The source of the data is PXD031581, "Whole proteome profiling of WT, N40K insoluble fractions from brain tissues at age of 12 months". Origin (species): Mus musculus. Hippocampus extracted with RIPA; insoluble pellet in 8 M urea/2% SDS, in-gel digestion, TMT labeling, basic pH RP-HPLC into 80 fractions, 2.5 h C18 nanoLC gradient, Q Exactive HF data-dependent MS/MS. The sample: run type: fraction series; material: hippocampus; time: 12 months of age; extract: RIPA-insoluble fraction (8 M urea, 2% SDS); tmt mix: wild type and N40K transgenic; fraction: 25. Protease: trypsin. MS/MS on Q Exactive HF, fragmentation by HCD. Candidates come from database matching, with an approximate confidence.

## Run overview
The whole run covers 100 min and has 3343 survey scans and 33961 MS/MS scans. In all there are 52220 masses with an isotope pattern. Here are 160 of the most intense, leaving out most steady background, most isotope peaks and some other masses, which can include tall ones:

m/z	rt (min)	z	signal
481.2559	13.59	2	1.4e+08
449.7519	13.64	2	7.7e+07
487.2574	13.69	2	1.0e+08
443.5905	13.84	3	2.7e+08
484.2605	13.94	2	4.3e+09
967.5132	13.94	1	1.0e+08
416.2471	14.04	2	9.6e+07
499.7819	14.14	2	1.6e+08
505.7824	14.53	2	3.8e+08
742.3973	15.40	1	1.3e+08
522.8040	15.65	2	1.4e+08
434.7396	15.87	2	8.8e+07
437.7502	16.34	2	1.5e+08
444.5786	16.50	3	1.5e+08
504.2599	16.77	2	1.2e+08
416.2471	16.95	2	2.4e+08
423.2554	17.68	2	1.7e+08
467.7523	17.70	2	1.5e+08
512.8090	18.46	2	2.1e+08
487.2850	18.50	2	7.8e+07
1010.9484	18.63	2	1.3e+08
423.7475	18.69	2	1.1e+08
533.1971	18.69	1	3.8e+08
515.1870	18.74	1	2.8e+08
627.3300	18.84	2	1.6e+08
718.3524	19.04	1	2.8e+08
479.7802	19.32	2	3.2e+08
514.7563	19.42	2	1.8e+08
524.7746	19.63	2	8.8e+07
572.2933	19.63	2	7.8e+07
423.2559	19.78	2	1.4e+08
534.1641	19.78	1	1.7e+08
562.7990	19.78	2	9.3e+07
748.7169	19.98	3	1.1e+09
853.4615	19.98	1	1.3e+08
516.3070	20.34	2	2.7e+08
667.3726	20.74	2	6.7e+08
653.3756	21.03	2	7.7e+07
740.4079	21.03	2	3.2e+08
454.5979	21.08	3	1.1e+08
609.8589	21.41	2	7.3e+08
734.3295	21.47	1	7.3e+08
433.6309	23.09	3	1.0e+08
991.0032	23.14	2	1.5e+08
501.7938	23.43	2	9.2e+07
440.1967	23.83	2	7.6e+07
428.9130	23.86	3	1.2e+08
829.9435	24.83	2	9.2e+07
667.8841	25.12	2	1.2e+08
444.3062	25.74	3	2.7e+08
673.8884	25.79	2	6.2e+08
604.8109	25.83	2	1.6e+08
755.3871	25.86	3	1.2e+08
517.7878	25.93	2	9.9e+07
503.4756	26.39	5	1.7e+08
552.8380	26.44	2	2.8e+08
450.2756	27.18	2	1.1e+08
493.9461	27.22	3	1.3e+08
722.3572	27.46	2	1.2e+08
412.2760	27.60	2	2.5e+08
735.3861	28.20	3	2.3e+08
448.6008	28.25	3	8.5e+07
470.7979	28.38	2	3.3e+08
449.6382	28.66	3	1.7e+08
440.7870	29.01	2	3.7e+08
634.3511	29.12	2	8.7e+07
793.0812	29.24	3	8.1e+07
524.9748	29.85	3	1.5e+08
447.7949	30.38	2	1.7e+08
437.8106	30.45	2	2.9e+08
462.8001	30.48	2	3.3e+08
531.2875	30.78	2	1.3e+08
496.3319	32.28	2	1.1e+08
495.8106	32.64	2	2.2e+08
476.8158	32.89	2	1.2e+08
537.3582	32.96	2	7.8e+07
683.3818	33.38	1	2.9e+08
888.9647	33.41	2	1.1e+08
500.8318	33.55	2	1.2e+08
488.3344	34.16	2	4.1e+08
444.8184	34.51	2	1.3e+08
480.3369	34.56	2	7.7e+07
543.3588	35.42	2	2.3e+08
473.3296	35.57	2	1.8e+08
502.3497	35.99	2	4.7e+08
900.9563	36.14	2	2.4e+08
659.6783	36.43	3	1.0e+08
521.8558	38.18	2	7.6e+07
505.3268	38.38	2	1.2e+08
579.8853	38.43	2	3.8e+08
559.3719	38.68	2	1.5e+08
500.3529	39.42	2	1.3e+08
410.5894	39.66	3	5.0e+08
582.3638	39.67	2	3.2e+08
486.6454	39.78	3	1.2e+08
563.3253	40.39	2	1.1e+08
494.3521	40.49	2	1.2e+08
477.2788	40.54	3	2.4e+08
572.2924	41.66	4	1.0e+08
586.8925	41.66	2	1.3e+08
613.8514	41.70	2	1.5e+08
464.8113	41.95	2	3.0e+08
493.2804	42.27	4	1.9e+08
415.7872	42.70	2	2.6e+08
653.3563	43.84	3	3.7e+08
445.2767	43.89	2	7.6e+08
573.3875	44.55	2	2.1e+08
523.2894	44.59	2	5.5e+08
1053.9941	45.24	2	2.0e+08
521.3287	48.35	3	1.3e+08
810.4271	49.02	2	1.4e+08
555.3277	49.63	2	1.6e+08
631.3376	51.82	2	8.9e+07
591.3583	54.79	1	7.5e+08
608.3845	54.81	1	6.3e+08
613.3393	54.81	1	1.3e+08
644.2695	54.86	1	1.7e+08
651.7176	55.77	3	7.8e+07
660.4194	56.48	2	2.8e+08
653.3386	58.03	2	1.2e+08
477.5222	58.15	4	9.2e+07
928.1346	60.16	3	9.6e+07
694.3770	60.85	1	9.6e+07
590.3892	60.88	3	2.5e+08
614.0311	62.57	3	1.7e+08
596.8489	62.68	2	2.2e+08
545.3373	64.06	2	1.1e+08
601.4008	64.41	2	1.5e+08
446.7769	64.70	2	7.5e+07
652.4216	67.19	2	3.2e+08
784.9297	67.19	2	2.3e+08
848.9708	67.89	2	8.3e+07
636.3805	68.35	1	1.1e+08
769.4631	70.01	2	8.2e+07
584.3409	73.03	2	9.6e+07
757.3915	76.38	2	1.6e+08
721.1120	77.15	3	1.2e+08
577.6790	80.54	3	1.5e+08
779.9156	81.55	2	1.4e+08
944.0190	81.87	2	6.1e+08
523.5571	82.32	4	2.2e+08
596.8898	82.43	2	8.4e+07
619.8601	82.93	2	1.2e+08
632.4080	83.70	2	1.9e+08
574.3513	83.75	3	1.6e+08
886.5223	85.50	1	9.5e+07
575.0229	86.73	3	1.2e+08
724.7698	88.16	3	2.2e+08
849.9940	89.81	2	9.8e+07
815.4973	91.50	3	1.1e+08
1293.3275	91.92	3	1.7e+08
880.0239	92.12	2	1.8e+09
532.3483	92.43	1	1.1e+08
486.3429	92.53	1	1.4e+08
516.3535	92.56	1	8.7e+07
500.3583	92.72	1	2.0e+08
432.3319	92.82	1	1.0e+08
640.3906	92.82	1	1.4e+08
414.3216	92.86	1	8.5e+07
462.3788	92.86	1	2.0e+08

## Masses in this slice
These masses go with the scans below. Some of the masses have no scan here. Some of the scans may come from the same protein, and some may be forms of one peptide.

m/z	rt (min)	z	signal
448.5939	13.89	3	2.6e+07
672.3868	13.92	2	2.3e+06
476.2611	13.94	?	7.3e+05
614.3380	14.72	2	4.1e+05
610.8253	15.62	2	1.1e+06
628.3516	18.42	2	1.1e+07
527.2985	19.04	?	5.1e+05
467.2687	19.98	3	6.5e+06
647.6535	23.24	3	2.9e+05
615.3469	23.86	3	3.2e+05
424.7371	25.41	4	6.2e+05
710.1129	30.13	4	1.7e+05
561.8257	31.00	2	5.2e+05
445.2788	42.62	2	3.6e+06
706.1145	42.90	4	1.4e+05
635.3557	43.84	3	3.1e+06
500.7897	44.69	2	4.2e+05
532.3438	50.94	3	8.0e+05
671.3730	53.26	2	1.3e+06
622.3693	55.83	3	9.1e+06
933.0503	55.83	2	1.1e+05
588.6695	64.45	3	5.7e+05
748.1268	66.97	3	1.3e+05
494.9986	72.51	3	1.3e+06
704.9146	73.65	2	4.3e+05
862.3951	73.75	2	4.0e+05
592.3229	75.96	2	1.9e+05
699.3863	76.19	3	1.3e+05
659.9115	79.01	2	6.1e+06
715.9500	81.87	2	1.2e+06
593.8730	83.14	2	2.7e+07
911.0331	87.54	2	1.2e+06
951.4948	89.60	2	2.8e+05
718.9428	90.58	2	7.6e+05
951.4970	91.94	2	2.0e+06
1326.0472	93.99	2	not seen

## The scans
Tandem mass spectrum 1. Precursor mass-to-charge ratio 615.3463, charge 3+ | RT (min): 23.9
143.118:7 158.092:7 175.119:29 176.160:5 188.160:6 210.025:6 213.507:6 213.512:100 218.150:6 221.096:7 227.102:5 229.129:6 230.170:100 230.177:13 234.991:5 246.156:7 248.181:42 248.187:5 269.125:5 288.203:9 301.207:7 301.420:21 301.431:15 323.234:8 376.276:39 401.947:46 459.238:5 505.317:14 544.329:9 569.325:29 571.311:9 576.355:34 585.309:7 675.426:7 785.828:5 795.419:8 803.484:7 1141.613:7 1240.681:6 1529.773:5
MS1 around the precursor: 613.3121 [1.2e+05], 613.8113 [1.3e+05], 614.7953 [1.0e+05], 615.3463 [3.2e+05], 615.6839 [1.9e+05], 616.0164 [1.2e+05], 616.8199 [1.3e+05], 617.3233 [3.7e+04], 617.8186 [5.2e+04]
Peptide call: [TMT6plex]-AERPETQGAVAEK[TMT6plex]
Confidence in the match: confident
Other possibilities: nothing close
Marked peaks: {"376.28": "y1", "505.32": "y2", "576.36": "y3", "675.43": "y4", "803.48": "y6", "301.21": "b1", "585.31": "b9^2+", "1240.68": "y10-H2O", "569.33": "b3-NH3", "795.42": "b5-NH3", "230.17": "intact tag"}

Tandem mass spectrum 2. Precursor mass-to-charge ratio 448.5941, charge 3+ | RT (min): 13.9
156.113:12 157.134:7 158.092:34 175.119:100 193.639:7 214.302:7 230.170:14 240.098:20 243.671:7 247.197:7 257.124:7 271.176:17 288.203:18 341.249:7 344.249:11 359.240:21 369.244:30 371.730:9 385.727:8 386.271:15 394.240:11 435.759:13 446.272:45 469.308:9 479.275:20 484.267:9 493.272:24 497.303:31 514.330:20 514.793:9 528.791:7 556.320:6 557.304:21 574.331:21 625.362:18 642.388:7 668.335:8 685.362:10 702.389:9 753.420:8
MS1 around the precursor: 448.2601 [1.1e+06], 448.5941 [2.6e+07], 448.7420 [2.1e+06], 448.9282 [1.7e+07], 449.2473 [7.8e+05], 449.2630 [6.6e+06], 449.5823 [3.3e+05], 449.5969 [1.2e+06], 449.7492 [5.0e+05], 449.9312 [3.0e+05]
Peptide call: [TMT6plex]-RQQQQSALR
Confidence in the match: confident
Other possibilities: nothing close
Marked peaks: {"175.12": "y1", "288.20": "y2", "359.24": "y3", "446.27": "y4", "574.33": "y5", "702.39": "y6", "386.27": "b1", "193.64": "b1^2+", "514.33": "b2", "642.39": "b3", "385.73": "b4^2+", "493.27": "b6^2+", "528.79": "b7^2+", "158.09": "y1-NH3", "271.18": "y2-NH3", "556.32": "y5-H2O", "557.30": "y5-NH3", "685.36": "y6-NH3", "497.30": "b2-NH3", "625.36": "b3-NH3", "753.42": "b4-NH3", "484.27": "b6-H2O^2+", "257.12": "internal QQ", "230.17": "intact tag"}

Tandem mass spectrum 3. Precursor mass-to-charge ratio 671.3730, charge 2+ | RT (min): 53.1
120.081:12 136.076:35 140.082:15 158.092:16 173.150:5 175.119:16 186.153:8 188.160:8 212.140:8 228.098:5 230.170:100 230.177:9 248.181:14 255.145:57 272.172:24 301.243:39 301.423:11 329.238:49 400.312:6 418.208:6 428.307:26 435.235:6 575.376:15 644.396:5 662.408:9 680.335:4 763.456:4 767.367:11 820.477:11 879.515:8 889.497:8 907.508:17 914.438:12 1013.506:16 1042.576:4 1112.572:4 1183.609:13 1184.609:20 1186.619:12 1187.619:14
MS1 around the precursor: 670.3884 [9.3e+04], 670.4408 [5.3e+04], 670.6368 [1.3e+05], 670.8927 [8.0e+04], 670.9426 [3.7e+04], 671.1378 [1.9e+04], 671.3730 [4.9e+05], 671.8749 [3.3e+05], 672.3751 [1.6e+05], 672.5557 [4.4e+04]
Peptide call: [TMT6plex]-VVFSTGSYPR
Confidence in the match: confident
Other possibilities: nothing close
Marked peaks: {"175.12": "y1", "272.17": "y2", "435.24": "y3", "680.34": "y6", "767.37": "y7", "914.44": "y8", "1013.51": "y9", "329.24": "b1", "428.31": "b2", "575.38": "b3", "662.41": "b4", "763.46": "b5", "820.48": "b6", "907.51": "b7", "158.09": "y1-NH3", "255.15": "y2-NH3", "418.21": "y3-NH3", "644.40": "b4-H2O", "889.50": "b7-H2O", "301.24": "a1", "400.31": "a2", "879.52": "a7", "120.08": "F immonium", "136.08": "Y immonium", "230.17": "intact tag"}

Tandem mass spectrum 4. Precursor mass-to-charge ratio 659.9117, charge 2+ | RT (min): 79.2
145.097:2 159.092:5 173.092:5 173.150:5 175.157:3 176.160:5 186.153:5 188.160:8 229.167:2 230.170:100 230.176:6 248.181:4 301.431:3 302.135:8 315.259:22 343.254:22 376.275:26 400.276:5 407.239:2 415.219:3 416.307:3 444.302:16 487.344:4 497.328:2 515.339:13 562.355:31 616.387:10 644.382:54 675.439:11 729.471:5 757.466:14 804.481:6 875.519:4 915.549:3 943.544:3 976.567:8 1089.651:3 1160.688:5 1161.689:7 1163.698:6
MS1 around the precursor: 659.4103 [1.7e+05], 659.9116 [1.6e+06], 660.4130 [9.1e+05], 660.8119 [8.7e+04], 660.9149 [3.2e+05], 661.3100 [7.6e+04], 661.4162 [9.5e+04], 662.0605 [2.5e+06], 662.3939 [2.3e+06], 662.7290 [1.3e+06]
Peptide call: [TMT6plex]-LTAEIWK[TMT6plex]
Confidence in the match: confident
Other possibilities: nothing close
Marked peaks: {"376.28": "y1", "562.36": "y2", "675.44": "y3", "804.48": "y4", "875.52": "y5", "976.57": "y6", "343.25": "b1", "444.30": "b2", "515.34": "b3", "644.38": "b4", "757.47": "b5", "943.54": "b6", "497.33": "b3-H2O", "315.26": "a1", "416.31": "a2", "487.34": "a3", "616.39": "a4", "729.47": "a5", "915.55": "a6", "145.10": "internal TA-CO", "173.09": "internal TA", "302.14": "internal TAE", "415.22": "internal TAEI", "159.09": "W immonium", "230.17": "intact tag"}

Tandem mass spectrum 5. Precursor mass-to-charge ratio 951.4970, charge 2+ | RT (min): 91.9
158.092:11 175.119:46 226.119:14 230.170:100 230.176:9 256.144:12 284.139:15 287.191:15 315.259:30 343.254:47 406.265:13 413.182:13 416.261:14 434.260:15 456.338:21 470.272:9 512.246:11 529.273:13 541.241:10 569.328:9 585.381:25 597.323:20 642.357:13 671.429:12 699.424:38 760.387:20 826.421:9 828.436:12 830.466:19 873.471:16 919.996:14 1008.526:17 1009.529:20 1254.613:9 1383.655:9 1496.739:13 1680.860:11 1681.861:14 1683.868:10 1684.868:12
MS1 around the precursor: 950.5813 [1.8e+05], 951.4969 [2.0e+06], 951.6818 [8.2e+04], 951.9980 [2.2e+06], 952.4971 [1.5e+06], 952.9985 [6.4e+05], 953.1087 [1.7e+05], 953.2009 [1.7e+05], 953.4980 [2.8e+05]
Peptide call: [TMT6plex]-LLENMPM[Oxidation]PWEQIR
Confidence in the match: probable
Other possibilities: nothing close
Marked peaks: {"175.12": "y1", "416.26": "y3", "828.44": "y6", "343.25": "b1", "456.34": "b2", "585.38": "b3", "699.42": "b4", "830.47": "b5", "158.09": "y1-NH3", "1008.53": "y8-CH4SO", "315.26": "a1", "671.43": "a4", "413.18": "internal PWE", "541.24": "internal PWEQ", "230.17": "intact tag", "1009.53": "y8-CH4SO 13C"}

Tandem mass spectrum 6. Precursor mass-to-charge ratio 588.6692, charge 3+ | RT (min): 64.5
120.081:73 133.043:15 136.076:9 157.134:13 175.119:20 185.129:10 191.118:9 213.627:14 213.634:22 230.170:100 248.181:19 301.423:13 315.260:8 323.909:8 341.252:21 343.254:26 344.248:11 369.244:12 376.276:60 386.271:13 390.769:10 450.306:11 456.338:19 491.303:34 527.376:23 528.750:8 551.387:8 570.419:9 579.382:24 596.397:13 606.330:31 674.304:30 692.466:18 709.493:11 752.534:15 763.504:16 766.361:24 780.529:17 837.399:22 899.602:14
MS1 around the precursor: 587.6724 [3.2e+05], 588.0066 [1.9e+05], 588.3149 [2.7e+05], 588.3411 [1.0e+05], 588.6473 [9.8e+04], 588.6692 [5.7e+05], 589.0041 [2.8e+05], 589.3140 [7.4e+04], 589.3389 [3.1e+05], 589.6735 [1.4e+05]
Peptide call: [TMT6plex]-RPLLAFAC[Carbamidomethyl]DDK[TMT6plex]
Confidence in the match: confident
Other possibilities: nothing close
Marked peaks: {"376.28": "y1", "491.30": "y2", "606.33": "y3", "766.36": "y4", "837.40": "y5", "386.27": "b1", "709.49": "b4", "780.53": "b5", "390.77": "b5^2+", "579.38": "b3-NH3", "692.47": "b4-NH3", "763.50": "b5-NH3", "752.53": "a5", "157.13": "internal LA-CO", "185.13": "internal LA", "120.08": "F immonium", "133.04": "C(cam) immonium", "230.17": "intact tag"}

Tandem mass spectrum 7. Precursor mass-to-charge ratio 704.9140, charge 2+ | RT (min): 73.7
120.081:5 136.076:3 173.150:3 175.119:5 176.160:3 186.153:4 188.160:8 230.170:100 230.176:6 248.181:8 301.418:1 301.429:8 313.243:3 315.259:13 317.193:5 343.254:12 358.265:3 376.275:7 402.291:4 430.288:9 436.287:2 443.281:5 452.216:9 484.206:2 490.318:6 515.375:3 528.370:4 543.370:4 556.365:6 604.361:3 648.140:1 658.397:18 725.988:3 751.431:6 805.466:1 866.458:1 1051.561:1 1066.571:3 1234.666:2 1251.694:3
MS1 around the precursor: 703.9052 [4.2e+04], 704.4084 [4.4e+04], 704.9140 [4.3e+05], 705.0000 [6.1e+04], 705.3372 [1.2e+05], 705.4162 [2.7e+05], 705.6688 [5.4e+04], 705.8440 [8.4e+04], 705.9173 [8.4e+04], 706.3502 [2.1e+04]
Peptide call: [TMT6plex]-ISLDFNNK[TMT6plex]
Confidence in the match: confident
Other possibilities: nothing close
Marked peaks: {"376.28": "y1", "490.32": "y2", "604.36": "y3", "751.43": "y4", "866.46": "y5", "1066.57": "y7", "343.25": "b1", "430.29": "b2", "543.37": "b3", "658.40": "b4", "805.47": "b5", "358.27": "y1-H2O", "315.26": "a1", "402.29": "a2", "515.38": "a3", "120.08": "F immonium", "230.17": "intact tag"}

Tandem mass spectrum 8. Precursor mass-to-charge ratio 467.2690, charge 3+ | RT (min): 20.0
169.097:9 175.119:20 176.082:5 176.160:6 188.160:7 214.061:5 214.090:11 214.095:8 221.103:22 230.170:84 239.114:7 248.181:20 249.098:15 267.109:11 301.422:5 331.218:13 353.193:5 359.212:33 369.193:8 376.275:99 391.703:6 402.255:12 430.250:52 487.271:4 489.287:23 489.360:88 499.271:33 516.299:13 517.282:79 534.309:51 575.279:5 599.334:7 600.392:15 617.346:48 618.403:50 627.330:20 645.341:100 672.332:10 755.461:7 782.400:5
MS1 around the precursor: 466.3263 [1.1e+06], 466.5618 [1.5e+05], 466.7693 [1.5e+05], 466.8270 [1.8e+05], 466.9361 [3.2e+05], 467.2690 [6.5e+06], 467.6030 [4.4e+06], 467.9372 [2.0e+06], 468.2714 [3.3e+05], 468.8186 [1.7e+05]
Peptide call: [TMT6plex]-EASQHEIK[TMT6plex]
Confidence in the match: confident
Other possibilities: nothing close
Marked peaks: {"376.28": "y1", "489.36": "y2", "618.40": "y3", "755.46": "y4", "359.21": "b1", "430.25": "b2", "517.28": "b3", "645.34": "b4", "782.40": "b5", "391.70": "b5^2+", "600.39": "y3-H2O", "499.27": "b3-H2O", "627.33": "b4-H2O", "331.22": "a1", "402.26": "a2", "489.29": "a3", "617.35": "a4", "239.11": "internal HE-CO", "249.10": "internal HE-H2O", "267.11": "internal HE", "230.17": "intact tag"}

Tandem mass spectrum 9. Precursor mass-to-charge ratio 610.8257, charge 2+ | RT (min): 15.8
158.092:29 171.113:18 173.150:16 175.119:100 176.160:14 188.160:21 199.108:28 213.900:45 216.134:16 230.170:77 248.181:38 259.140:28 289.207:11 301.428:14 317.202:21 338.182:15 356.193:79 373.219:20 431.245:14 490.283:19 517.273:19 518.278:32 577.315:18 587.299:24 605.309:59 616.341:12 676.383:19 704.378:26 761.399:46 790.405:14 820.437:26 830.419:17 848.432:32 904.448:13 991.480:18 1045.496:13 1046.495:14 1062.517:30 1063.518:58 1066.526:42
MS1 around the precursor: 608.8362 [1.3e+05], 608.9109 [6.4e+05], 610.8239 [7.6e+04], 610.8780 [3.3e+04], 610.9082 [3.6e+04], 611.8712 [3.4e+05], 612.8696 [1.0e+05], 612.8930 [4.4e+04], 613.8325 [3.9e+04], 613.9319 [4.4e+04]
Peptide call: [TMT6plex]-SNSSVGSPTR
Confidence in the match: confident
Other possibilities: nothing close
Marked peaks: {"175.12": "y1", "373.22": "y3", "517.27": "y5", "259.14": "y5^2+", "616.34": "y6", "790.41": "y8", "904.45": "y9", "317.20": "b1", "431.25": "b2", "518.28": "b3", "605.31": "b4", "704.38": "b5", "761.40": "b6", "848.43": "b7", "158.09": "y1-NH3", "356.19": "y3-NH3", "587.30": "b4-H2O", "830.42": "b7-H2O", "289.21": "a1", "490.28": "a3", "577.32": "a4", "676.38": "a5", "820.44": "a7", "171.11": "internal PT-CO", "199.11": "internal PT", "230.17": "intact tag"}

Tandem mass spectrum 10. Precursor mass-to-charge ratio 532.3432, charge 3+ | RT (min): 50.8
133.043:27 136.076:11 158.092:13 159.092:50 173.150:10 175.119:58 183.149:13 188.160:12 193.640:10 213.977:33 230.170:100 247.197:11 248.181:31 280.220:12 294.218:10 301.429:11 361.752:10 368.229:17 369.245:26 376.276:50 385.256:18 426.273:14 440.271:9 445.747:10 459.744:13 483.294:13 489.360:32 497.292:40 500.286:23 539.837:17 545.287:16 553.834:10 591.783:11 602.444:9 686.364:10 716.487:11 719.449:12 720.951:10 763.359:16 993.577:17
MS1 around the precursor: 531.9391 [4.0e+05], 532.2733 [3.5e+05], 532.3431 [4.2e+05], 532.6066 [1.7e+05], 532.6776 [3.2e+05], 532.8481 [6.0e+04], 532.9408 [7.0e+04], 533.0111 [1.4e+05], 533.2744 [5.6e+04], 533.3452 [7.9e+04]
Peptide call: [TMT6plex]-K[TMT6plex]YENILK[TMT6plex]
Confidence in the match: confident
Other possibilities: nothing close
Marked peaks: {"376.28": "y1", "489.36": "y2", "602.44": "y3", "716.49": "y4", "294.22": "b1^2+", "440.27": "b3^2+", "993.58": "b4", "497.29": "b4^2+", "553.83": "b5^2+", "136.08": "Y immonium", "230.17": "intact tag"}

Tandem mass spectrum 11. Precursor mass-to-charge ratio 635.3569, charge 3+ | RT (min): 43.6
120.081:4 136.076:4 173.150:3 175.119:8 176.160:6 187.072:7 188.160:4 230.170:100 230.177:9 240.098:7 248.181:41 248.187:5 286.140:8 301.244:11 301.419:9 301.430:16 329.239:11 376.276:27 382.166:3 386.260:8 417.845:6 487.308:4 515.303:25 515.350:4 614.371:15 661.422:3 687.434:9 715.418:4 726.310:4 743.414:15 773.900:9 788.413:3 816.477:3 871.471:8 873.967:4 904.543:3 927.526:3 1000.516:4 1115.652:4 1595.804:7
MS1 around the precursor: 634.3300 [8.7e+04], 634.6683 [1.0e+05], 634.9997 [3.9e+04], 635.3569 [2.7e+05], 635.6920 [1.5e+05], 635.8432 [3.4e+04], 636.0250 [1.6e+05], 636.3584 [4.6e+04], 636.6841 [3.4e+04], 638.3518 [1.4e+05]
Peptide call: [TMT6plex]-VGEVEQEAETARK[TMT6plex]
Confidence in the match: confident
Other possibilities: nothing close
Marked peaks: {"376.28": "y1", "904.54": "y6", "788.41": "y12^2+", "329.24": "b1", "386.26": "b2", "515.30": "b3", "614.37": "b4", "743.41": "b5", "871.47": "b6", "1000.52": "b7", "515.35": "y2-NH3", "687.43": "y4-NH3", "816.48": "y5-NH3", "301.24": "a1", "487.31": "a3", "715.42": "a5", "286.14": "internal GEV", "230.17": "intact tag"}

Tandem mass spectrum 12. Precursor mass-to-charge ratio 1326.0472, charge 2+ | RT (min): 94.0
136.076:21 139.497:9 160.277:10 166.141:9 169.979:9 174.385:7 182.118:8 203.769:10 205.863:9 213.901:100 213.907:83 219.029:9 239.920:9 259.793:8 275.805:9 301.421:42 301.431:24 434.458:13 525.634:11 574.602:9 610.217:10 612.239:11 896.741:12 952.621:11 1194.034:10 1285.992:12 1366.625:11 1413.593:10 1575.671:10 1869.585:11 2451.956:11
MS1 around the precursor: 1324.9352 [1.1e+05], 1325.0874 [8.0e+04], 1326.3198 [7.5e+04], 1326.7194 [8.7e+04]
Peptide call: unassigned

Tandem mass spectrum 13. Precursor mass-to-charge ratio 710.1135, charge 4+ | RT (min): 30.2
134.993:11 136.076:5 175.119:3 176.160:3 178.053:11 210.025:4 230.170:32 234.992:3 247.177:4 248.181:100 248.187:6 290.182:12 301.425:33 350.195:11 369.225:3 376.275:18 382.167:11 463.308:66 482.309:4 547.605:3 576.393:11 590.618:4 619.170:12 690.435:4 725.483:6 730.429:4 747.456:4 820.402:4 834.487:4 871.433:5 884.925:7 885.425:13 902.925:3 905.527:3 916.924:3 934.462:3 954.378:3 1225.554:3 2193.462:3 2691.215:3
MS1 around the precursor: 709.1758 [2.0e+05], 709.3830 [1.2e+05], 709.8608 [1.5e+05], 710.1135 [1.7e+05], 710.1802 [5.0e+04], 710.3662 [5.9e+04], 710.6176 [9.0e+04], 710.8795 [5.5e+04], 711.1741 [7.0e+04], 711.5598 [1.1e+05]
Peptide call: [TMT6plex]-RQAQQDRDEM[Oxidation]AEEVASGNLSK[TMT6plex] with an M+1 precursor
Confidence in the match: probable
Other possibilities: nothing close
Marked peaks: {"376.28": "y1", "463.31": "y2", "576.39": "y3", "690.44": "y4", "747.46": "y5", "834.49": "y6", "905.53": "y7", "916.92": "b13^2+", "730.43": "y5-NH3", "230.17": "intact tag"}

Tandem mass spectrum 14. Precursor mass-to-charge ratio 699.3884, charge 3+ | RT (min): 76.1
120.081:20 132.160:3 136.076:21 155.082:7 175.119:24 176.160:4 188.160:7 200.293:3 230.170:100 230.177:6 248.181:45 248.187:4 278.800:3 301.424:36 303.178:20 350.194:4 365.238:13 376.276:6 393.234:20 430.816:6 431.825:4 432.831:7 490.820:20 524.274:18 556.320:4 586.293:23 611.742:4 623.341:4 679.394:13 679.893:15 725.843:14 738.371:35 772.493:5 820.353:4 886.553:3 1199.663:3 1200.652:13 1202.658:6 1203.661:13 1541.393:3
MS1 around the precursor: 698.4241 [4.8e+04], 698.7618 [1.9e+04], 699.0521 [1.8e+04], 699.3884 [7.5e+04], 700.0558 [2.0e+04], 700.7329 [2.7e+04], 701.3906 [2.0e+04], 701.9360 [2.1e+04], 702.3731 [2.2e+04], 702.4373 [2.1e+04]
Peptide call: [TMT6plex]-YMVDPGFLK[TMT6plex]PGEQR with an M+1 precursor
Confidence in the match: confident
Other possibilities: nothing close
Marked peaks: {"175.12": "y1", "303.18": "y2", "586.29": "y5", "679.39": "y10^2+", "393.23": "b1", "524.27": "b2", "623.34": "b3", "738.37": "b4", "365.24": "a1", "772.49": "internal PGFLK[TMT6plex]", "120.08": "F immonium", "136.08": "Y immonium", "230.17": "intact tag", "679.89": "y10^2+ 13C"}

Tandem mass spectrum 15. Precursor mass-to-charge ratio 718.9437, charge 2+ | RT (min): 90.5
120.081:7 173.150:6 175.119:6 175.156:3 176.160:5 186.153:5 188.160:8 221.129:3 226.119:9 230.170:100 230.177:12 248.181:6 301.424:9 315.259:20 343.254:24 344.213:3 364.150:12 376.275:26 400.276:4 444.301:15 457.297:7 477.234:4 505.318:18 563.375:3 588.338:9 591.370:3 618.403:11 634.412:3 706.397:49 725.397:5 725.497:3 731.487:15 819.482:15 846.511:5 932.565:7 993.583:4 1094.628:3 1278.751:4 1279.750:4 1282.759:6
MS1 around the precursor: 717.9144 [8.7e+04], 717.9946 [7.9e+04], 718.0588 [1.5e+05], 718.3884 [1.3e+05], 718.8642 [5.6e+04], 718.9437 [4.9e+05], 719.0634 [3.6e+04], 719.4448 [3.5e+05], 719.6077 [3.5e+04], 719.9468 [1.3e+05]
Peptide call: [TMT6plex]-LTFDLIEK[TMT6plex]
Confidence in the match: confident
Other possibilities: nothing close
Marked peaks: {"376.28": "y1", "505.32": "y2", "618.40": "y3", "731.49": "y4", "846.51": "y5", "993.58": "y6", "1094.63": "y7", "343.25": "b1", "444.30": "b2", "591.37": "b3", "706.40": "b4", "819.48": "b5", "932.57": "b6", "315.26": "a1", "563.38": "a3", "364.15": "internal TFD", "477.23": "internal TFDL", "120.08": "F immonium", "230.17": "intact tag"}

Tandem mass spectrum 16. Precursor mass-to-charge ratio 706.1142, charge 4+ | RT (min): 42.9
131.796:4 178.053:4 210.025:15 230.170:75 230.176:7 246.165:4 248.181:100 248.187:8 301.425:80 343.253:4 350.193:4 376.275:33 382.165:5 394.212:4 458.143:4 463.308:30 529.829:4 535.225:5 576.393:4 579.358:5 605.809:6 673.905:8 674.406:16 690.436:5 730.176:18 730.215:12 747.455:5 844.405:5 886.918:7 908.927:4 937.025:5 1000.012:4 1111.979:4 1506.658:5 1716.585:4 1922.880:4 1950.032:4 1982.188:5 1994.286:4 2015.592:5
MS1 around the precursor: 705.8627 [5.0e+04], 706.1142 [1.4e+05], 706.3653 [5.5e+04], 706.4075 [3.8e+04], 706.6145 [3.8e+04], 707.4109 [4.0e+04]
Peptide call: [TMT6plex]-RQAQQDRDEMAEEVASGNLSK[TMT6plex] with an M+1 precursor
Confidence in the match: probable
Other possibilities: nothing close
Marked peaks: {"376.28": "y1", "463.31": "y2", "576.39": "y3", "690.44": "y4", "747.46": "y5", "844.41": "b12^2+", "908.93": "b13^2+", "605.81": "b8-NH3^2+", "230.17": "intact tag"}

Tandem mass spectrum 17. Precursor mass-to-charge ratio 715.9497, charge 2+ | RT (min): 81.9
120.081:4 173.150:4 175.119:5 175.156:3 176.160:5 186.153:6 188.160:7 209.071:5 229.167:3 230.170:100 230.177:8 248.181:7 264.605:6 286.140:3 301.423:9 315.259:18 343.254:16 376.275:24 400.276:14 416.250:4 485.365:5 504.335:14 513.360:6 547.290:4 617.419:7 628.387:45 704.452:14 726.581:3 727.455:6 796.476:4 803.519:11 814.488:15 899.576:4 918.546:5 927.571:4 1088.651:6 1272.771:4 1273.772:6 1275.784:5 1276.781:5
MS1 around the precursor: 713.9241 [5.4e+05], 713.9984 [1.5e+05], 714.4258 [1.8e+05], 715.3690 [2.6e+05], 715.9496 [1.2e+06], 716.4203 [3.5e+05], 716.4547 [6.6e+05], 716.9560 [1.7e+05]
Peptide call: [TMT6plex]-LGLDVSLQK[TMT6plex]
Confidence in the match: probable
Other possibilities: nothing close
Marked peaks: {"376.28": "y1", "504.34": "y2", "617.42": "y3", "704.45": "y4", "803.52": "y5", "918.55": "y6", "1088.65": "y8", "343.25": "b1", "400.28": "b2", "513.36": "b3", "628.39": "b4", "727.46": "b5", "814.49": "b6", "927.57": "b7", "796.48": "b6-H2O", "315.26": "a1", "485.37": "a3", "899.58": "a7", "286.14": "internal GLD", "230.17": "intact tag"}

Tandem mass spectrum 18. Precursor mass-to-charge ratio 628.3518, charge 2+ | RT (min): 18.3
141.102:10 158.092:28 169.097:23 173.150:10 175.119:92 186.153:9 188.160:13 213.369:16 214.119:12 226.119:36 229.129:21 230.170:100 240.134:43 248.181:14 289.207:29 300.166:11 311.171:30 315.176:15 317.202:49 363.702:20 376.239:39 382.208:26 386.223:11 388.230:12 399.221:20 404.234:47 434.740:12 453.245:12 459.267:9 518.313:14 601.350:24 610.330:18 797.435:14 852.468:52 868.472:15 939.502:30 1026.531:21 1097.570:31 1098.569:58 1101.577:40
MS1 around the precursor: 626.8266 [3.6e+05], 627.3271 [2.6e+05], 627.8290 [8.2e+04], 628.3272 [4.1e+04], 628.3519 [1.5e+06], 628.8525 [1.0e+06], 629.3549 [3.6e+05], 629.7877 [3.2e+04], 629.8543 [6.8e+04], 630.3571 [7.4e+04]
Peptide call: [TMT6plex]-SSPQPAAAAAR
Confidence in the match: confident
Other possibilities: nothing close
Marked peaks: {"175.12": "y1", "388.23": "y4", "459.27": "y5", "852.47": "y9", "317.20": "b1", "404.23": "b2", "797.44": "b6", "868.47": "b7", "939.50": "b8", "158.09": "y1-NH3", "229.13": "y2-NH3", "300.17": "y3-NH3", "610.33": "y7-NH3", "386.22": "b2-H2O", "289.21": "a1", "376.24": "a2", "141.10": "internal PA-CO", "169.10": "internal PA", "214.12": "internal AAA", "226.12": "internal PQ", "240.13": "internal PAA", "311.17": "internal PAAA", "382.21": "internal PAAAA", "453.25": "internal PAAAAA", "230.17": "intact tag"}

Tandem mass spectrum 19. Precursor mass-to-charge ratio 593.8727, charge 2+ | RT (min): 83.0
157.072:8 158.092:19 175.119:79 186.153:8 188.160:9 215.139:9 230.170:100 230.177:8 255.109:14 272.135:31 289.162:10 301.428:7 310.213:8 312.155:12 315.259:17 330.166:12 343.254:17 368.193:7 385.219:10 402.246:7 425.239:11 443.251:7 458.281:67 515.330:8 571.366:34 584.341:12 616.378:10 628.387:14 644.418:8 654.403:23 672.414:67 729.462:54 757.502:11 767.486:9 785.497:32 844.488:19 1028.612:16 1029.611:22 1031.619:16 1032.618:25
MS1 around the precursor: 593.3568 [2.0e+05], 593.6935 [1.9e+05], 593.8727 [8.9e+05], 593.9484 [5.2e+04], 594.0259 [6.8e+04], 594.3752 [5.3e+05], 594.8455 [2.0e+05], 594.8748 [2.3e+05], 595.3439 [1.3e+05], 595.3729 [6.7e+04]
Peptide call: [TMT6plex]-IDLTLLNR
Confidence in the match: confident
Other possibilities: nothing close
Marked peaks: {"175.12": "y1", "289.16": "y2", "402.25": "y3", "515.33": "y4", "616.38": "y5", "729.46": "y6", "844.49": "y7", "343.25": "b1", "458.28": "b2", "571.37": "b3", "672.41": "b4", "785.50": "b5", "158.09": "y1-NH3", "272.14": "y2-NH3", "385.22": "y3-NH3", "654.40": "b4-H2O", "767.49": "b5-H2O", "315.26": "a1", "644.42": "a4", "757.50": "a5", "215.14": "internal LT", "312.16": "internal DLT-H2O", "330.17": "internal DLT", "443.25": "internal DLTL", "230.17": "intact tag"}

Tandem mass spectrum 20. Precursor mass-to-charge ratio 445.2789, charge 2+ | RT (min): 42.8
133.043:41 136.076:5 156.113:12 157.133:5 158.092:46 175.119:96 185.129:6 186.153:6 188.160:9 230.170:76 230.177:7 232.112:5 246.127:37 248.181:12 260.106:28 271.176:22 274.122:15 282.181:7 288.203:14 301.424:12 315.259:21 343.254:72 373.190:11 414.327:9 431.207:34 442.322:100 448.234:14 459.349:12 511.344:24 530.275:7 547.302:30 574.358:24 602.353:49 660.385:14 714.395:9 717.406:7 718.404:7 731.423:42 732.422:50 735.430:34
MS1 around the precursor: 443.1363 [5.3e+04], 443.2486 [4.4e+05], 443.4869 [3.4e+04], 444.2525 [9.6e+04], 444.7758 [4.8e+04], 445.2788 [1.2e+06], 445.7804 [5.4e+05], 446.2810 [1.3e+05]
Peptide call: no confident match

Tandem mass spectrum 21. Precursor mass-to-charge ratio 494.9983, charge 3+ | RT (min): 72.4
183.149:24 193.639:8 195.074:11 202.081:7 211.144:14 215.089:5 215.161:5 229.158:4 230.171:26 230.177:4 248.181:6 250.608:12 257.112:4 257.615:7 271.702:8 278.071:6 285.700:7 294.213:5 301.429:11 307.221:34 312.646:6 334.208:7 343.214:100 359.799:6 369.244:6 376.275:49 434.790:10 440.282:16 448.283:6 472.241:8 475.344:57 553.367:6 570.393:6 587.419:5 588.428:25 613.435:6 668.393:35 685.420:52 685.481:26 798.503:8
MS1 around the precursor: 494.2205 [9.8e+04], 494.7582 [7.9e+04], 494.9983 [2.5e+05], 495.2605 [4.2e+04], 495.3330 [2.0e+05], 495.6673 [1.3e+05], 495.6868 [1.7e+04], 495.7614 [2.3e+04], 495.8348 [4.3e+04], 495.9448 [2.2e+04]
Peptide call: [TMT6plex]-RALDIPLVK[TMT6plex]
Confidence in the match: confident
Other possibilities: nothing close
Marked peaks: {"376.28": "y1", "475.34": "y2", "588.43": "y3", "685.48": "y4", "193.64": "b1^2+", "229.16": "b2^2+", "570.39": "b3", "285.70": "b3^2+", "685.42": "b4", "343.21": "b4^2+", "798.50": "b5", "448.28": "b6^2+", "440.28": "b2-NH3", "553.37": "b3-NH3", "668.39": "b4-NH3", "334.21": "b4-H2O^2+", "183.15": "internal IP-CO", "211.14": "internal IP", "230.17": "intact tag"}

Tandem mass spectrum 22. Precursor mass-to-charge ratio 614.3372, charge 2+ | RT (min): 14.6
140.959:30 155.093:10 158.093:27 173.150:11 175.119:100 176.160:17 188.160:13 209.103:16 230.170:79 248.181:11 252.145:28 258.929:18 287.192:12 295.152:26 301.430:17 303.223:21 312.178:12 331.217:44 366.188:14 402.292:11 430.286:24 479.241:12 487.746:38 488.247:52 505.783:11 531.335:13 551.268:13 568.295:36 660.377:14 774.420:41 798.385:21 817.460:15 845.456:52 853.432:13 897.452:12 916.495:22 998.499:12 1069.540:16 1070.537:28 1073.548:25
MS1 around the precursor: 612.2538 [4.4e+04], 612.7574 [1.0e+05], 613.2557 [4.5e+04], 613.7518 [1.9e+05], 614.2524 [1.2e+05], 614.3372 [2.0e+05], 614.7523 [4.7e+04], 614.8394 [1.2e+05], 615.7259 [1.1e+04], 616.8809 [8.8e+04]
Peptide call: [TMT6plex]-TVTEGGAAHR
Confidence in the match: confident
Other possibilities: nothing close
Marked peaks: {"175.12": "y1", "312.18": "y2", "568.30": "y6", "798.39": "y8", "897.45": "y9", "331.22": "b1", "430.29": "b2", "531.34": "b3", "660.38": "b4", "774.42": "b6", "845.46": "b7", "916.50": "b8", "158.09": "y1-NH3", "295.15": "y2-NH3", "366.19": "y3-NH3", "551.27": "y6-NH3", "303.22": "a1", "402.29": "a2", "817.46": "a7", "209.10": "internal AH", "230.17": "intact tag"}

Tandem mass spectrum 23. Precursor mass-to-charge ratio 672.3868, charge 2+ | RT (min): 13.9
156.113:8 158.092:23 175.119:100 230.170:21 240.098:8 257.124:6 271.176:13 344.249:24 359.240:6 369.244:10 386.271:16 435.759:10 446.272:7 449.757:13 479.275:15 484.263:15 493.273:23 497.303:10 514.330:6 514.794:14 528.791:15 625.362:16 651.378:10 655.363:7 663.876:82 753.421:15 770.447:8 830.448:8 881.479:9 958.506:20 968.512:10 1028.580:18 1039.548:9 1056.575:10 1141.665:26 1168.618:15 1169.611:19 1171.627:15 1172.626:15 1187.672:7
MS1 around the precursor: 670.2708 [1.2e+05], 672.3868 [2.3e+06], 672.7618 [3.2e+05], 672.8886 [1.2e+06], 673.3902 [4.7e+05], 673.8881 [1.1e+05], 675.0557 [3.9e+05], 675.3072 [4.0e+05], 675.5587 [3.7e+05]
The same neutral mass as scan 2, at another charge and at about the same time. Recurring here: that scan's b1, b2, b6^2+, b7^2+, y1, y3 and y4.
Peptide call: [TMT6plex]-RQQQQSALR
Confidence in the match: confident
Other possibilities: nothing close
Marked peaks: {"175.12": "y1", "359.24": "y3", "446.27": "y4", "830.45": "y7", "958.51": "y8", "386.27": "b1", "514.33": "b2", "770.45": "b4", "449.76": "b5^2+", "493.27": "b6^2+", "1056.58": "b7", "528.79": "b7^2+", "158.09": "y1-NH3", "271.18": "y2-NH3", "497.30": "b2-NH3", "625.36": "b3-NH3", "753.42": "b4-NH3", "881.48": "b5-NH3", "968.51": "b6-NH3", "484.26": "b6-H2O^2+", "1039.55": "b7-NH3", "1028.58": "a7", "663.88": "prec-NH3^2+", "257.12": "internal QQ", "230.17": "intact tag"}

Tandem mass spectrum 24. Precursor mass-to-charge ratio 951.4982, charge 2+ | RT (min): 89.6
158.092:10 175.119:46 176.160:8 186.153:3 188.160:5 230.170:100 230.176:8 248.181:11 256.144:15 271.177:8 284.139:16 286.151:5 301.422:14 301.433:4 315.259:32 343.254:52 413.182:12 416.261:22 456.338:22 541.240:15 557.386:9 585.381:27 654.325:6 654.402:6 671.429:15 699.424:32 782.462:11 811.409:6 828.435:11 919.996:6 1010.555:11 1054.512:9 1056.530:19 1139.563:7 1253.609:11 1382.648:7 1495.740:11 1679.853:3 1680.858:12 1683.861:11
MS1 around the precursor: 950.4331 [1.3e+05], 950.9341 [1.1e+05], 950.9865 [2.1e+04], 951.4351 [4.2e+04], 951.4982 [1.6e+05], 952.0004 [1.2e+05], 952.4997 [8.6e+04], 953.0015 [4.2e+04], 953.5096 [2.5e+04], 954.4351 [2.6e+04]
The same precursor as scan 5, but 2 min earlier. A modification may sit on another residue here, which would move the fragments between the two sites. The peaks in common include scan 5's b1, b2, b3, b4, y1, y3 and y6.
Peptide call: [TMT6plex]-LLENM[Oxidation]PMPWEQIR
Confidence in the match: confident
Other possibilities: nothing close
Marked peaks: {"175.12": "y1", "416.26": "y3", "828.44": "y6", "1056.53": "y8", "343.25": "b1", "456.34": "b2", "585.38": "b3", "699.42": "b4", "158.09": "y1-NH3", "271.18": "y2-NH3", "811.41": "y6-NH3", "1139.56": "y9-CH4SO", "1253.61": "y10-CH4SO", "1382.65": "y11-CH4SO", "1495.74": "y12-CH4SO", "782.46": "b5-CH4SO", "1010.56": "b7-CH4SO", "315.26": "a1", "557.39": "a3", "671.43": "a4", "256.14": "internal PW-CO", "284.14": "internal PW", "413.18": "internal PWE", "541.24": "internal PWEQ", "654.33": "internal PWEQI", "230.17": "intact tag"}

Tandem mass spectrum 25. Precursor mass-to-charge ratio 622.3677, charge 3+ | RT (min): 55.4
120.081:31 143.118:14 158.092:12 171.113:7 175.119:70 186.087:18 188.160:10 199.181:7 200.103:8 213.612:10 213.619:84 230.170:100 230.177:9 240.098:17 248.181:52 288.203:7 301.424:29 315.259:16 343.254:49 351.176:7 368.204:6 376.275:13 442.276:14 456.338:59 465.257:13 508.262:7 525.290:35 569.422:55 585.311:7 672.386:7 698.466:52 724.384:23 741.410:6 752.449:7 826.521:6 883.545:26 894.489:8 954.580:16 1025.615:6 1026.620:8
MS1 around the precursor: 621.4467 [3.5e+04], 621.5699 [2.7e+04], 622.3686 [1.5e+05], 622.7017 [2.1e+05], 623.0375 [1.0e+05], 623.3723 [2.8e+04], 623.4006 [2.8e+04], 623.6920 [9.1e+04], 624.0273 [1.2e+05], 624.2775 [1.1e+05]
Peptide call: [TMT6plex]-LLLEQGAAVAQPNRR
Confidence in the match: confident
Other possibilities: nothing close
Marked peaks: {"175.12": "y1", "741.41": "y6", "343.25": "b1", "456.34": "b2", "569.42": "b3", "698.47": "b4", "826.52": "b5", "883.55": "b6", "954.58": "b7", "1025.62": "b8", "158.09": "y1-NH3", "525.29": "y4-NH3", "724.38": "y6-NH3", "894.49": "y8-NH3", "315.26": "a1", "143.12": "internal AV-CO", "171.11": "internal AV", "186.09": "internal QG", "200.10": "internal AQ", "368.20": "internal PNR", "230.17": "intact tag", "1026.62": "b8 13C"}

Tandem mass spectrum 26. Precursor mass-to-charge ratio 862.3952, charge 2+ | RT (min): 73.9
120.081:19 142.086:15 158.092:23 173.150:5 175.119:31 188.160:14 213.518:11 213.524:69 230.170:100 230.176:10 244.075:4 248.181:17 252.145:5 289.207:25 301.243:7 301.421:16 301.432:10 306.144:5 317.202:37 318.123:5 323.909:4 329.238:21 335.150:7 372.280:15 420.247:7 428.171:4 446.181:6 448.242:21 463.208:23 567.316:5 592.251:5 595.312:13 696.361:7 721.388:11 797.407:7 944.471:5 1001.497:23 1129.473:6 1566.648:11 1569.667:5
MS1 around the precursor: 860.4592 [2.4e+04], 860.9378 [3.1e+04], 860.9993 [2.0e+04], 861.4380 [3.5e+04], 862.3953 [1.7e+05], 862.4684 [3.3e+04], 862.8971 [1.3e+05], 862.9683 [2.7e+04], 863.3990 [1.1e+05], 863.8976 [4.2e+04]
Peptide call: [TMT6plex]-SMFTTFGMEQC[Carbamidomethyl]R
Confidence in the match: confident
Other possibilities: nothing close
Marked peaks: {"175.12": "y1", "335.15": "y2", "463.21": "y3", "592.25": "y4", "1129.47": "y9", "317.20": "b1", "448.24": "b2", "595.31": "b3", "696.36": "b4", "797.41": "b5", "944.47": "b6", "1001.50": "b7", "158.09": "y1-NH3", "318.12": "y2-NH3", "446.18": "y3-NH3", "289.21": "a1", "420.25": "a2", "567.32": "a3", "306.14": "internal TFG", "120.08": "F immonium", "230.17": "intact tag"}

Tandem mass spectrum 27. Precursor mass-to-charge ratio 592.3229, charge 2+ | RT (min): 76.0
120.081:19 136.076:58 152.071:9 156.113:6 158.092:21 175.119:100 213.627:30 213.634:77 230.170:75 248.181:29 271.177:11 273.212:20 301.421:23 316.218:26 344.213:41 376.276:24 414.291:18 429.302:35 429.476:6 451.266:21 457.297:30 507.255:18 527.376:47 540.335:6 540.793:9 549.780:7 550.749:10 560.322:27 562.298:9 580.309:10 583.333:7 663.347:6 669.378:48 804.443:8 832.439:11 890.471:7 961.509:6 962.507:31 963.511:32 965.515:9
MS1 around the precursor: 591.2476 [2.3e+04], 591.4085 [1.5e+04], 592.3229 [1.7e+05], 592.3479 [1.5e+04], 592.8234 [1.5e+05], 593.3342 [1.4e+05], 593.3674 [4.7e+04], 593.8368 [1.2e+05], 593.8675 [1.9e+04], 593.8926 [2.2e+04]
Peptide call: [TMT6plex]-NIM[Oxidation]EYLR
Confidence in the match: confident
Other possibilities: nothing close
Marked peaks: {"175.12": "y1", "451.27": "y3", "580.31": "y4", "344.21": "b1", "457.30": "b2", "158.09": "y1-NH3", "271.18": "y2-NH3", "562.30": "y4-H2O", "663.35": "y5-CH4SO", "540.34": "b3-CH4SO", "669.38": "b4-CH4SO", "832.44": "b5-CH4SO", "316.22": "a1", "429.30": "a2", "560.32": "prec-CH4SO^2+", "136.08": "Y immonium", "230.17": "intact tag"}

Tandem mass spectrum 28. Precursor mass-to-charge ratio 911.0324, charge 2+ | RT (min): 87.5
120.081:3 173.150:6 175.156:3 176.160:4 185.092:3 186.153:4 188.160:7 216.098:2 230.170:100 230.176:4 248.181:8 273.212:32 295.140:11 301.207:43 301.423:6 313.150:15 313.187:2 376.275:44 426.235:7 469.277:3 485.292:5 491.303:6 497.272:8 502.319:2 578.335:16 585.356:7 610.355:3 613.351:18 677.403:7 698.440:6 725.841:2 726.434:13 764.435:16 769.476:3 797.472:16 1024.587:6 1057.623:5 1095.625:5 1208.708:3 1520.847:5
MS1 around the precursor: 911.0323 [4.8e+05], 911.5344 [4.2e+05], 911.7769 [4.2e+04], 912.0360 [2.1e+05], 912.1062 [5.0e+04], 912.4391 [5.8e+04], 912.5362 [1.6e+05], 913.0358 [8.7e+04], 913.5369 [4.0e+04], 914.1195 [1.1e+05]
Peptide call: [TMT6plex]-APSQLALFSVSDK[TMT6plex]
Confidence in the match: confident
Other possibilities: nothing close
Marked peaks: {"376.28": "y1", "491.30": "y2", "578.34": "y3", "677.40": "y4", "764.44": "y5", "1024.59": "y7", "1095.63": "y8", "1208.71": "y9", "1520.85": "y12", "301.21": "b1", "485.29": "b3", "613.35": "b4", "726.43": "b5", "797.47": "b6", "1057.62": "b8", "273.21": "a1", "585.36": "a4", "698.44": "a5", "769.48": "a6", "185.09": "internal PS", "216.10": "internal SQ", "295.14": "internal PSQ-H2O", "313.15": "internal PSQ", "313.19": "internal QLA", "426.24": "internal PSQL", "497.27": "internal PSQLA", "610.36": "internal PSQLAL", "120.08": "F immonium", "230.17": "intact tag"}

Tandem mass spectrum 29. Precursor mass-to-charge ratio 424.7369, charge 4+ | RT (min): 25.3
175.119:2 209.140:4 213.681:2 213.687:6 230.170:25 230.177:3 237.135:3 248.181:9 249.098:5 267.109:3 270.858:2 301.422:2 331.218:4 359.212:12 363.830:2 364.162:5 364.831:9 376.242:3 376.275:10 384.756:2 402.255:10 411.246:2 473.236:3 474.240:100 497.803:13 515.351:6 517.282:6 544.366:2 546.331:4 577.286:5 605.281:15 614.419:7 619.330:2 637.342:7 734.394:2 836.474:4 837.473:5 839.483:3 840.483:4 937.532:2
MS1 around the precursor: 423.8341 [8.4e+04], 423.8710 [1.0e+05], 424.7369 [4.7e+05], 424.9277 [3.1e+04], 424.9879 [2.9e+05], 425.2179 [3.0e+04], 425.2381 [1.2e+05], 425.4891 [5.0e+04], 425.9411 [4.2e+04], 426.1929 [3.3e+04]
Peptide call: [TMT6plex]-EDMPPEHVRK[TMT6plex]
Confidence in the match: confident
Other possibilities: nothing close
Marked peaks: {"376.28": "y1", "384.76": "y4^2+", "497.80": "y6^2+", "546.33": "y7^2+", "359.21": "b1", "474.24": "b2", "605.28": "b3", "515.35": "y2-NH3", "614.42": "y3-NH3", "376.24": "y4-NH3^2+", "331.22": "a1", "577.29": "a3", "209.14": "internal HV-CO", "237.14": "internal HV", "249.10": "internal EH-H2O", "267.11": "internal EH", "364.16": "internal PEH", "619.33": "internal PEHVR", "230.17": "intact tag"}

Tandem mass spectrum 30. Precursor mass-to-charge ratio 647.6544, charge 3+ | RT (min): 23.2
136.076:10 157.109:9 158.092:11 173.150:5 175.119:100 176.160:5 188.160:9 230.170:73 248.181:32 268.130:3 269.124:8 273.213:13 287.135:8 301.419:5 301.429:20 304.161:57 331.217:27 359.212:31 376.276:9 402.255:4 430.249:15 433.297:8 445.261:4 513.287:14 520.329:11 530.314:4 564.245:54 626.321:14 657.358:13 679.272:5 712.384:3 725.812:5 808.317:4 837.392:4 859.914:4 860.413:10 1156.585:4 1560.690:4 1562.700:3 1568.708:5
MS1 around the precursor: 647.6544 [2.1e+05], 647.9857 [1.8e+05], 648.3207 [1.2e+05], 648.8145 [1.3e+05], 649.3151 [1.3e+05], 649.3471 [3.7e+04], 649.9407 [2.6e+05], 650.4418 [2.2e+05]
Peptide call: [TMT6plex]-EAM[Oxidation]AQK[TMT6plex]EDMEER
Confidence in the match: confident
Other possibilities: nothing close
Marked peaks: {"175.12": "y1", "304.16": "y2", "564.25": "y4", "679.27": "y5", "808.32": "y6", "359.21": "b1", "430.25": "b2", "157.11": "y1-H2O", "158.09": "y1-NH3", "287.14": "y2-NH3", "513.29": "b3-CH4SO", "712.38": "b5-CH4SO", "331.22": "a1", "402.26": "a2", "626.32": "prec-CH4SO^3+", "230.17": "intact tag"}

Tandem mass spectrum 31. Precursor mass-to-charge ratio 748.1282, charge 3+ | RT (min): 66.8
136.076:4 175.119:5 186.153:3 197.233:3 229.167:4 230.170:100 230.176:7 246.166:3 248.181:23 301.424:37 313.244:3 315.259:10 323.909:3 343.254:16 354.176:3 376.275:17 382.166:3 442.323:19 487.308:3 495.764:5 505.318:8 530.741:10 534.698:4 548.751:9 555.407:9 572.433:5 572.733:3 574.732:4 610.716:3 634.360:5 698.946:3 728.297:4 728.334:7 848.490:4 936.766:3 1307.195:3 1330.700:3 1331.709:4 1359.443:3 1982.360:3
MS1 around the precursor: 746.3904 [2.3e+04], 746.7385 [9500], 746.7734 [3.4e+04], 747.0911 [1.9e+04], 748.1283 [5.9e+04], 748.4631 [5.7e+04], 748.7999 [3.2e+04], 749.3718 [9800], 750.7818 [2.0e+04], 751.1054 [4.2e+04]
Peptide call: [TMT6plex]-IVLK[TMT6plex]PQQETLEEK[TMT6plex]
Confidence in the match: confident
Other possibilities: nothing close
Marked peaks: {"376.28": "y1", "505.32": "y2", "634.36": "y3", "848.49": "y5", "1330.70": "y9", "343.25": "b1", "442.32": "b2", "555.41": "b3", "487.31": "y2-H2O", "315.26": "a1", "354.18": "internal PQQ", "230.17": "intact tag", "1331.71": "y9 13C"}

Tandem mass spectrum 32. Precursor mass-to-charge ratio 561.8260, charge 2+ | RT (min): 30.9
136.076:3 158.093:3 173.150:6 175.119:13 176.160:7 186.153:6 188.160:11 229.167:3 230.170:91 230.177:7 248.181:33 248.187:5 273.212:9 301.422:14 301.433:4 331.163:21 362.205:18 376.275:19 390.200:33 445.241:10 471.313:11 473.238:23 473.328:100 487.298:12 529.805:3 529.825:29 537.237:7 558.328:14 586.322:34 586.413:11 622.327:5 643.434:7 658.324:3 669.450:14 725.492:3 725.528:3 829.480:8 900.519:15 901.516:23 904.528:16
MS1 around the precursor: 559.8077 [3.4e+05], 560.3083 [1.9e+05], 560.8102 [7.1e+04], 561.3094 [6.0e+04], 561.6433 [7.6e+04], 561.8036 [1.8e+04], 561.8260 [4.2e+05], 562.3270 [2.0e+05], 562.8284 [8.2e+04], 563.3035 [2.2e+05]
Peptide call: [Acetyl]-M[Oxidation]SFLLPK[TMT6plex]
Confidence in the match: possible
Other possibilities: nothing close
Marked peaks: {"376.28": "y1", "473.33": "y2", "586.41": "y3", "537.24": "b4", "473.24": "b4-CH4SO", "586.32": "b5-CH4SO", "529.83": "prec-CH4SO^2+", "230.17": "intact tag"}

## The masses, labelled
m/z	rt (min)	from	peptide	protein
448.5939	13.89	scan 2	[TMT6plex]-RQQQQSALR	Myh14
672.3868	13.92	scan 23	[TMT6plex]-RQQQQSALR	Myh14
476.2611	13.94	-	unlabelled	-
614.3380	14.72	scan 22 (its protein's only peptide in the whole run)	[TMT6plex]-TVTEGGAAHR	Ppp1r9b (rests on one peptide)
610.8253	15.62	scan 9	[TMT6plex]-SNSSVGSPTR	Tanc2
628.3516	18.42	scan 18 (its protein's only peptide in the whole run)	[TMT6plex]-SSPQPAAAAAR	RIKEN cDNA B630019K06 gene (Q7TNS5) (rests on one peptide)
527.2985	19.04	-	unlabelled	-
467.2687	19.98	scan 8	[TMT6plex]-EASQHEIK[TMT6plex]	Ppfia2
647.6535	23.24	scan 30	[TMT6plex]-EAM[Oxidation]AQK[TMT6plex]EDMEER	Ppfia2
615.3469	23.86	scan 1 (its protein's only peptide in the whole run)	[TMT6plex]-AERPETQGAVAEK[TMT6plex]	Rin1 (rests on one peptide)
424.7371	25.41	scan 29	[TMT6plex]-EDMPPEHVRK[TMT6plex]	Prpf8
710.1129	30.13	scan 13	[TMT6plex]-RQAQQDRDEM[Oxidation]AEEVASGNLSK[TMT6plex] with an M+1 precursor	Myh14
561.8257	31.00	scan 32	[Acetyl]-M[Oxidation]SFLLPK[TMT6plex] (only a guess)	Txnl4b, if the peptide is right
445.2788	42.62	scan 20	unlabelled	-
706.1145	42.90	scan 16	[TMT6plex]-RQAQQDRDEMAEEVASGNLSK[TMT6plex] with an M+1 precursor	Myh14
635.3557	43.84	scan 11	[TMT6plex]-VGEVEQEAETARK[TMT6plex]	Ppfia2
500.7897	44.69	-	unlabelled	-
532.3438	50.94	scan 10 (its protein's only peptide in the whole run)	[TMT6plex]-K[TMT6plex]YENILK[TMT6plex]	Arfip1 (rests on one peptide)
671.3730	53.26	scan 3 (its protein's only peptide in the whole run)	[TMT6plex]-VVFSTGSYPR	Gabrb2 (rests on one peptide)
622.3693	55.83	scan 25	[TMT6plex]-LLLEQGAAVAQPNRR	Tanc2
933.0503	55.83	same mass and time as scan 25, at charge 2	[TMT6plex]-LLLEQGAAVAQPNRR	Tanc2
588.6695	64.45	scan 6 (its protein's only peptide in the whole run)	[TMT6plex]-RPLLAFAC[Carbamidomethyl]DDK[TMT6plex]	Thoc3 (rests on one peptide)
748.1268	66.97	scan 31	[TMT6plex]-IVLK[TMT6plex]PQQETLEEK[TMT6plex]	Plce1
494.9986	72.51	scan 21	[TMT6plex]-RALDIPLVK[TMT6plex]	Prpf8
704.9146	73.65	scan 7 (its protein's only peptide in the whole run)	[TMT6plex]-ISLDFNNK[TMT6plex]	Dgkd (rests on one peptide)
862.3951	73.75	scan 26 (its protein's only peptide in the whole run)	[TMT6plex]-SMFTTFGMEQC[Carbamidomethyl]R	Zrsr2-ps1 (rests on one peptide)
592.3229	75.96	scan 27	[TMT6plex]-NIM[Oxidation]EYLR	Fga
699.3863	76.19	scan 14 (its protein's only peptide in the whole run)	[TMT6plex]-YMVDPGFLK[TMT6plex]PGEQR with an M+1 precursor	Nphp4 (rests on one peptide)
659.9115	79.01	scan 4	[TMT6plex]-LTAEIWK[TMT6plex]	Myh14
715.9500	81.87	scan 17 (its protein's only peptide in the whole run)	[TMT6plex]-LGLDVSLQK[TMT6plex]	Grid1 (rests on one peptide)
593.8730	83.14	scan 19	[TMT6plex]-IDLTLLNR	Prpf8
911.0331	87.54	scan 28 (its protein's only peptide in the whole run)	[TMT6plex]-APSQLALFSVSDK[TMT6plex]	Atic (rests on one peptide)
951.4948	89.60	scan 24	[TMT6plex]-LLENM[Oxidation]PMPWEQIR	Prpf8
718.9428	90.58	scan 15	[TMT6plex]-LTFDLIEK[TMT6plex]	Tanc2
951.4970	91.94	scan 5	[TMT6plex]-LLENMPM[Oxidation]PWEQIR	Prpf8
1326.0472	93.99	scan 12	unlabelled	-

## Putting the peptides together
- Scans 2, 4, 13, 16 and 23: 3 peptides of Myosin-14 (Myh14, Q6URW6). These scans cover residues 637-643, 830-838 and 1725-1745 of its 2000 residues.
- Scans 5, 19, 21, 24 and 29: 4 peptides of Pre-mRNA-processing-splicing factor 8 (Prpf8, Q99PV0). These scans cover residues 59-68, 102-114, 420-428 and 988-995 of its 2335 residues.
- Scans 8, 11 and 30: 3 peptides of Liprin-alpha-2 (Ppfia2, Q8BSS9). These scans cover residues 298-310, 328-339 and 1096-1103 of its 1257 residues.
- Scans 9, 15 and 25: 3 peptides of Protein TANC2 (Tanc2, A2A690). These scans cover residues 659-666, 1052-1066 and 1474-1483 of its 1994 residues.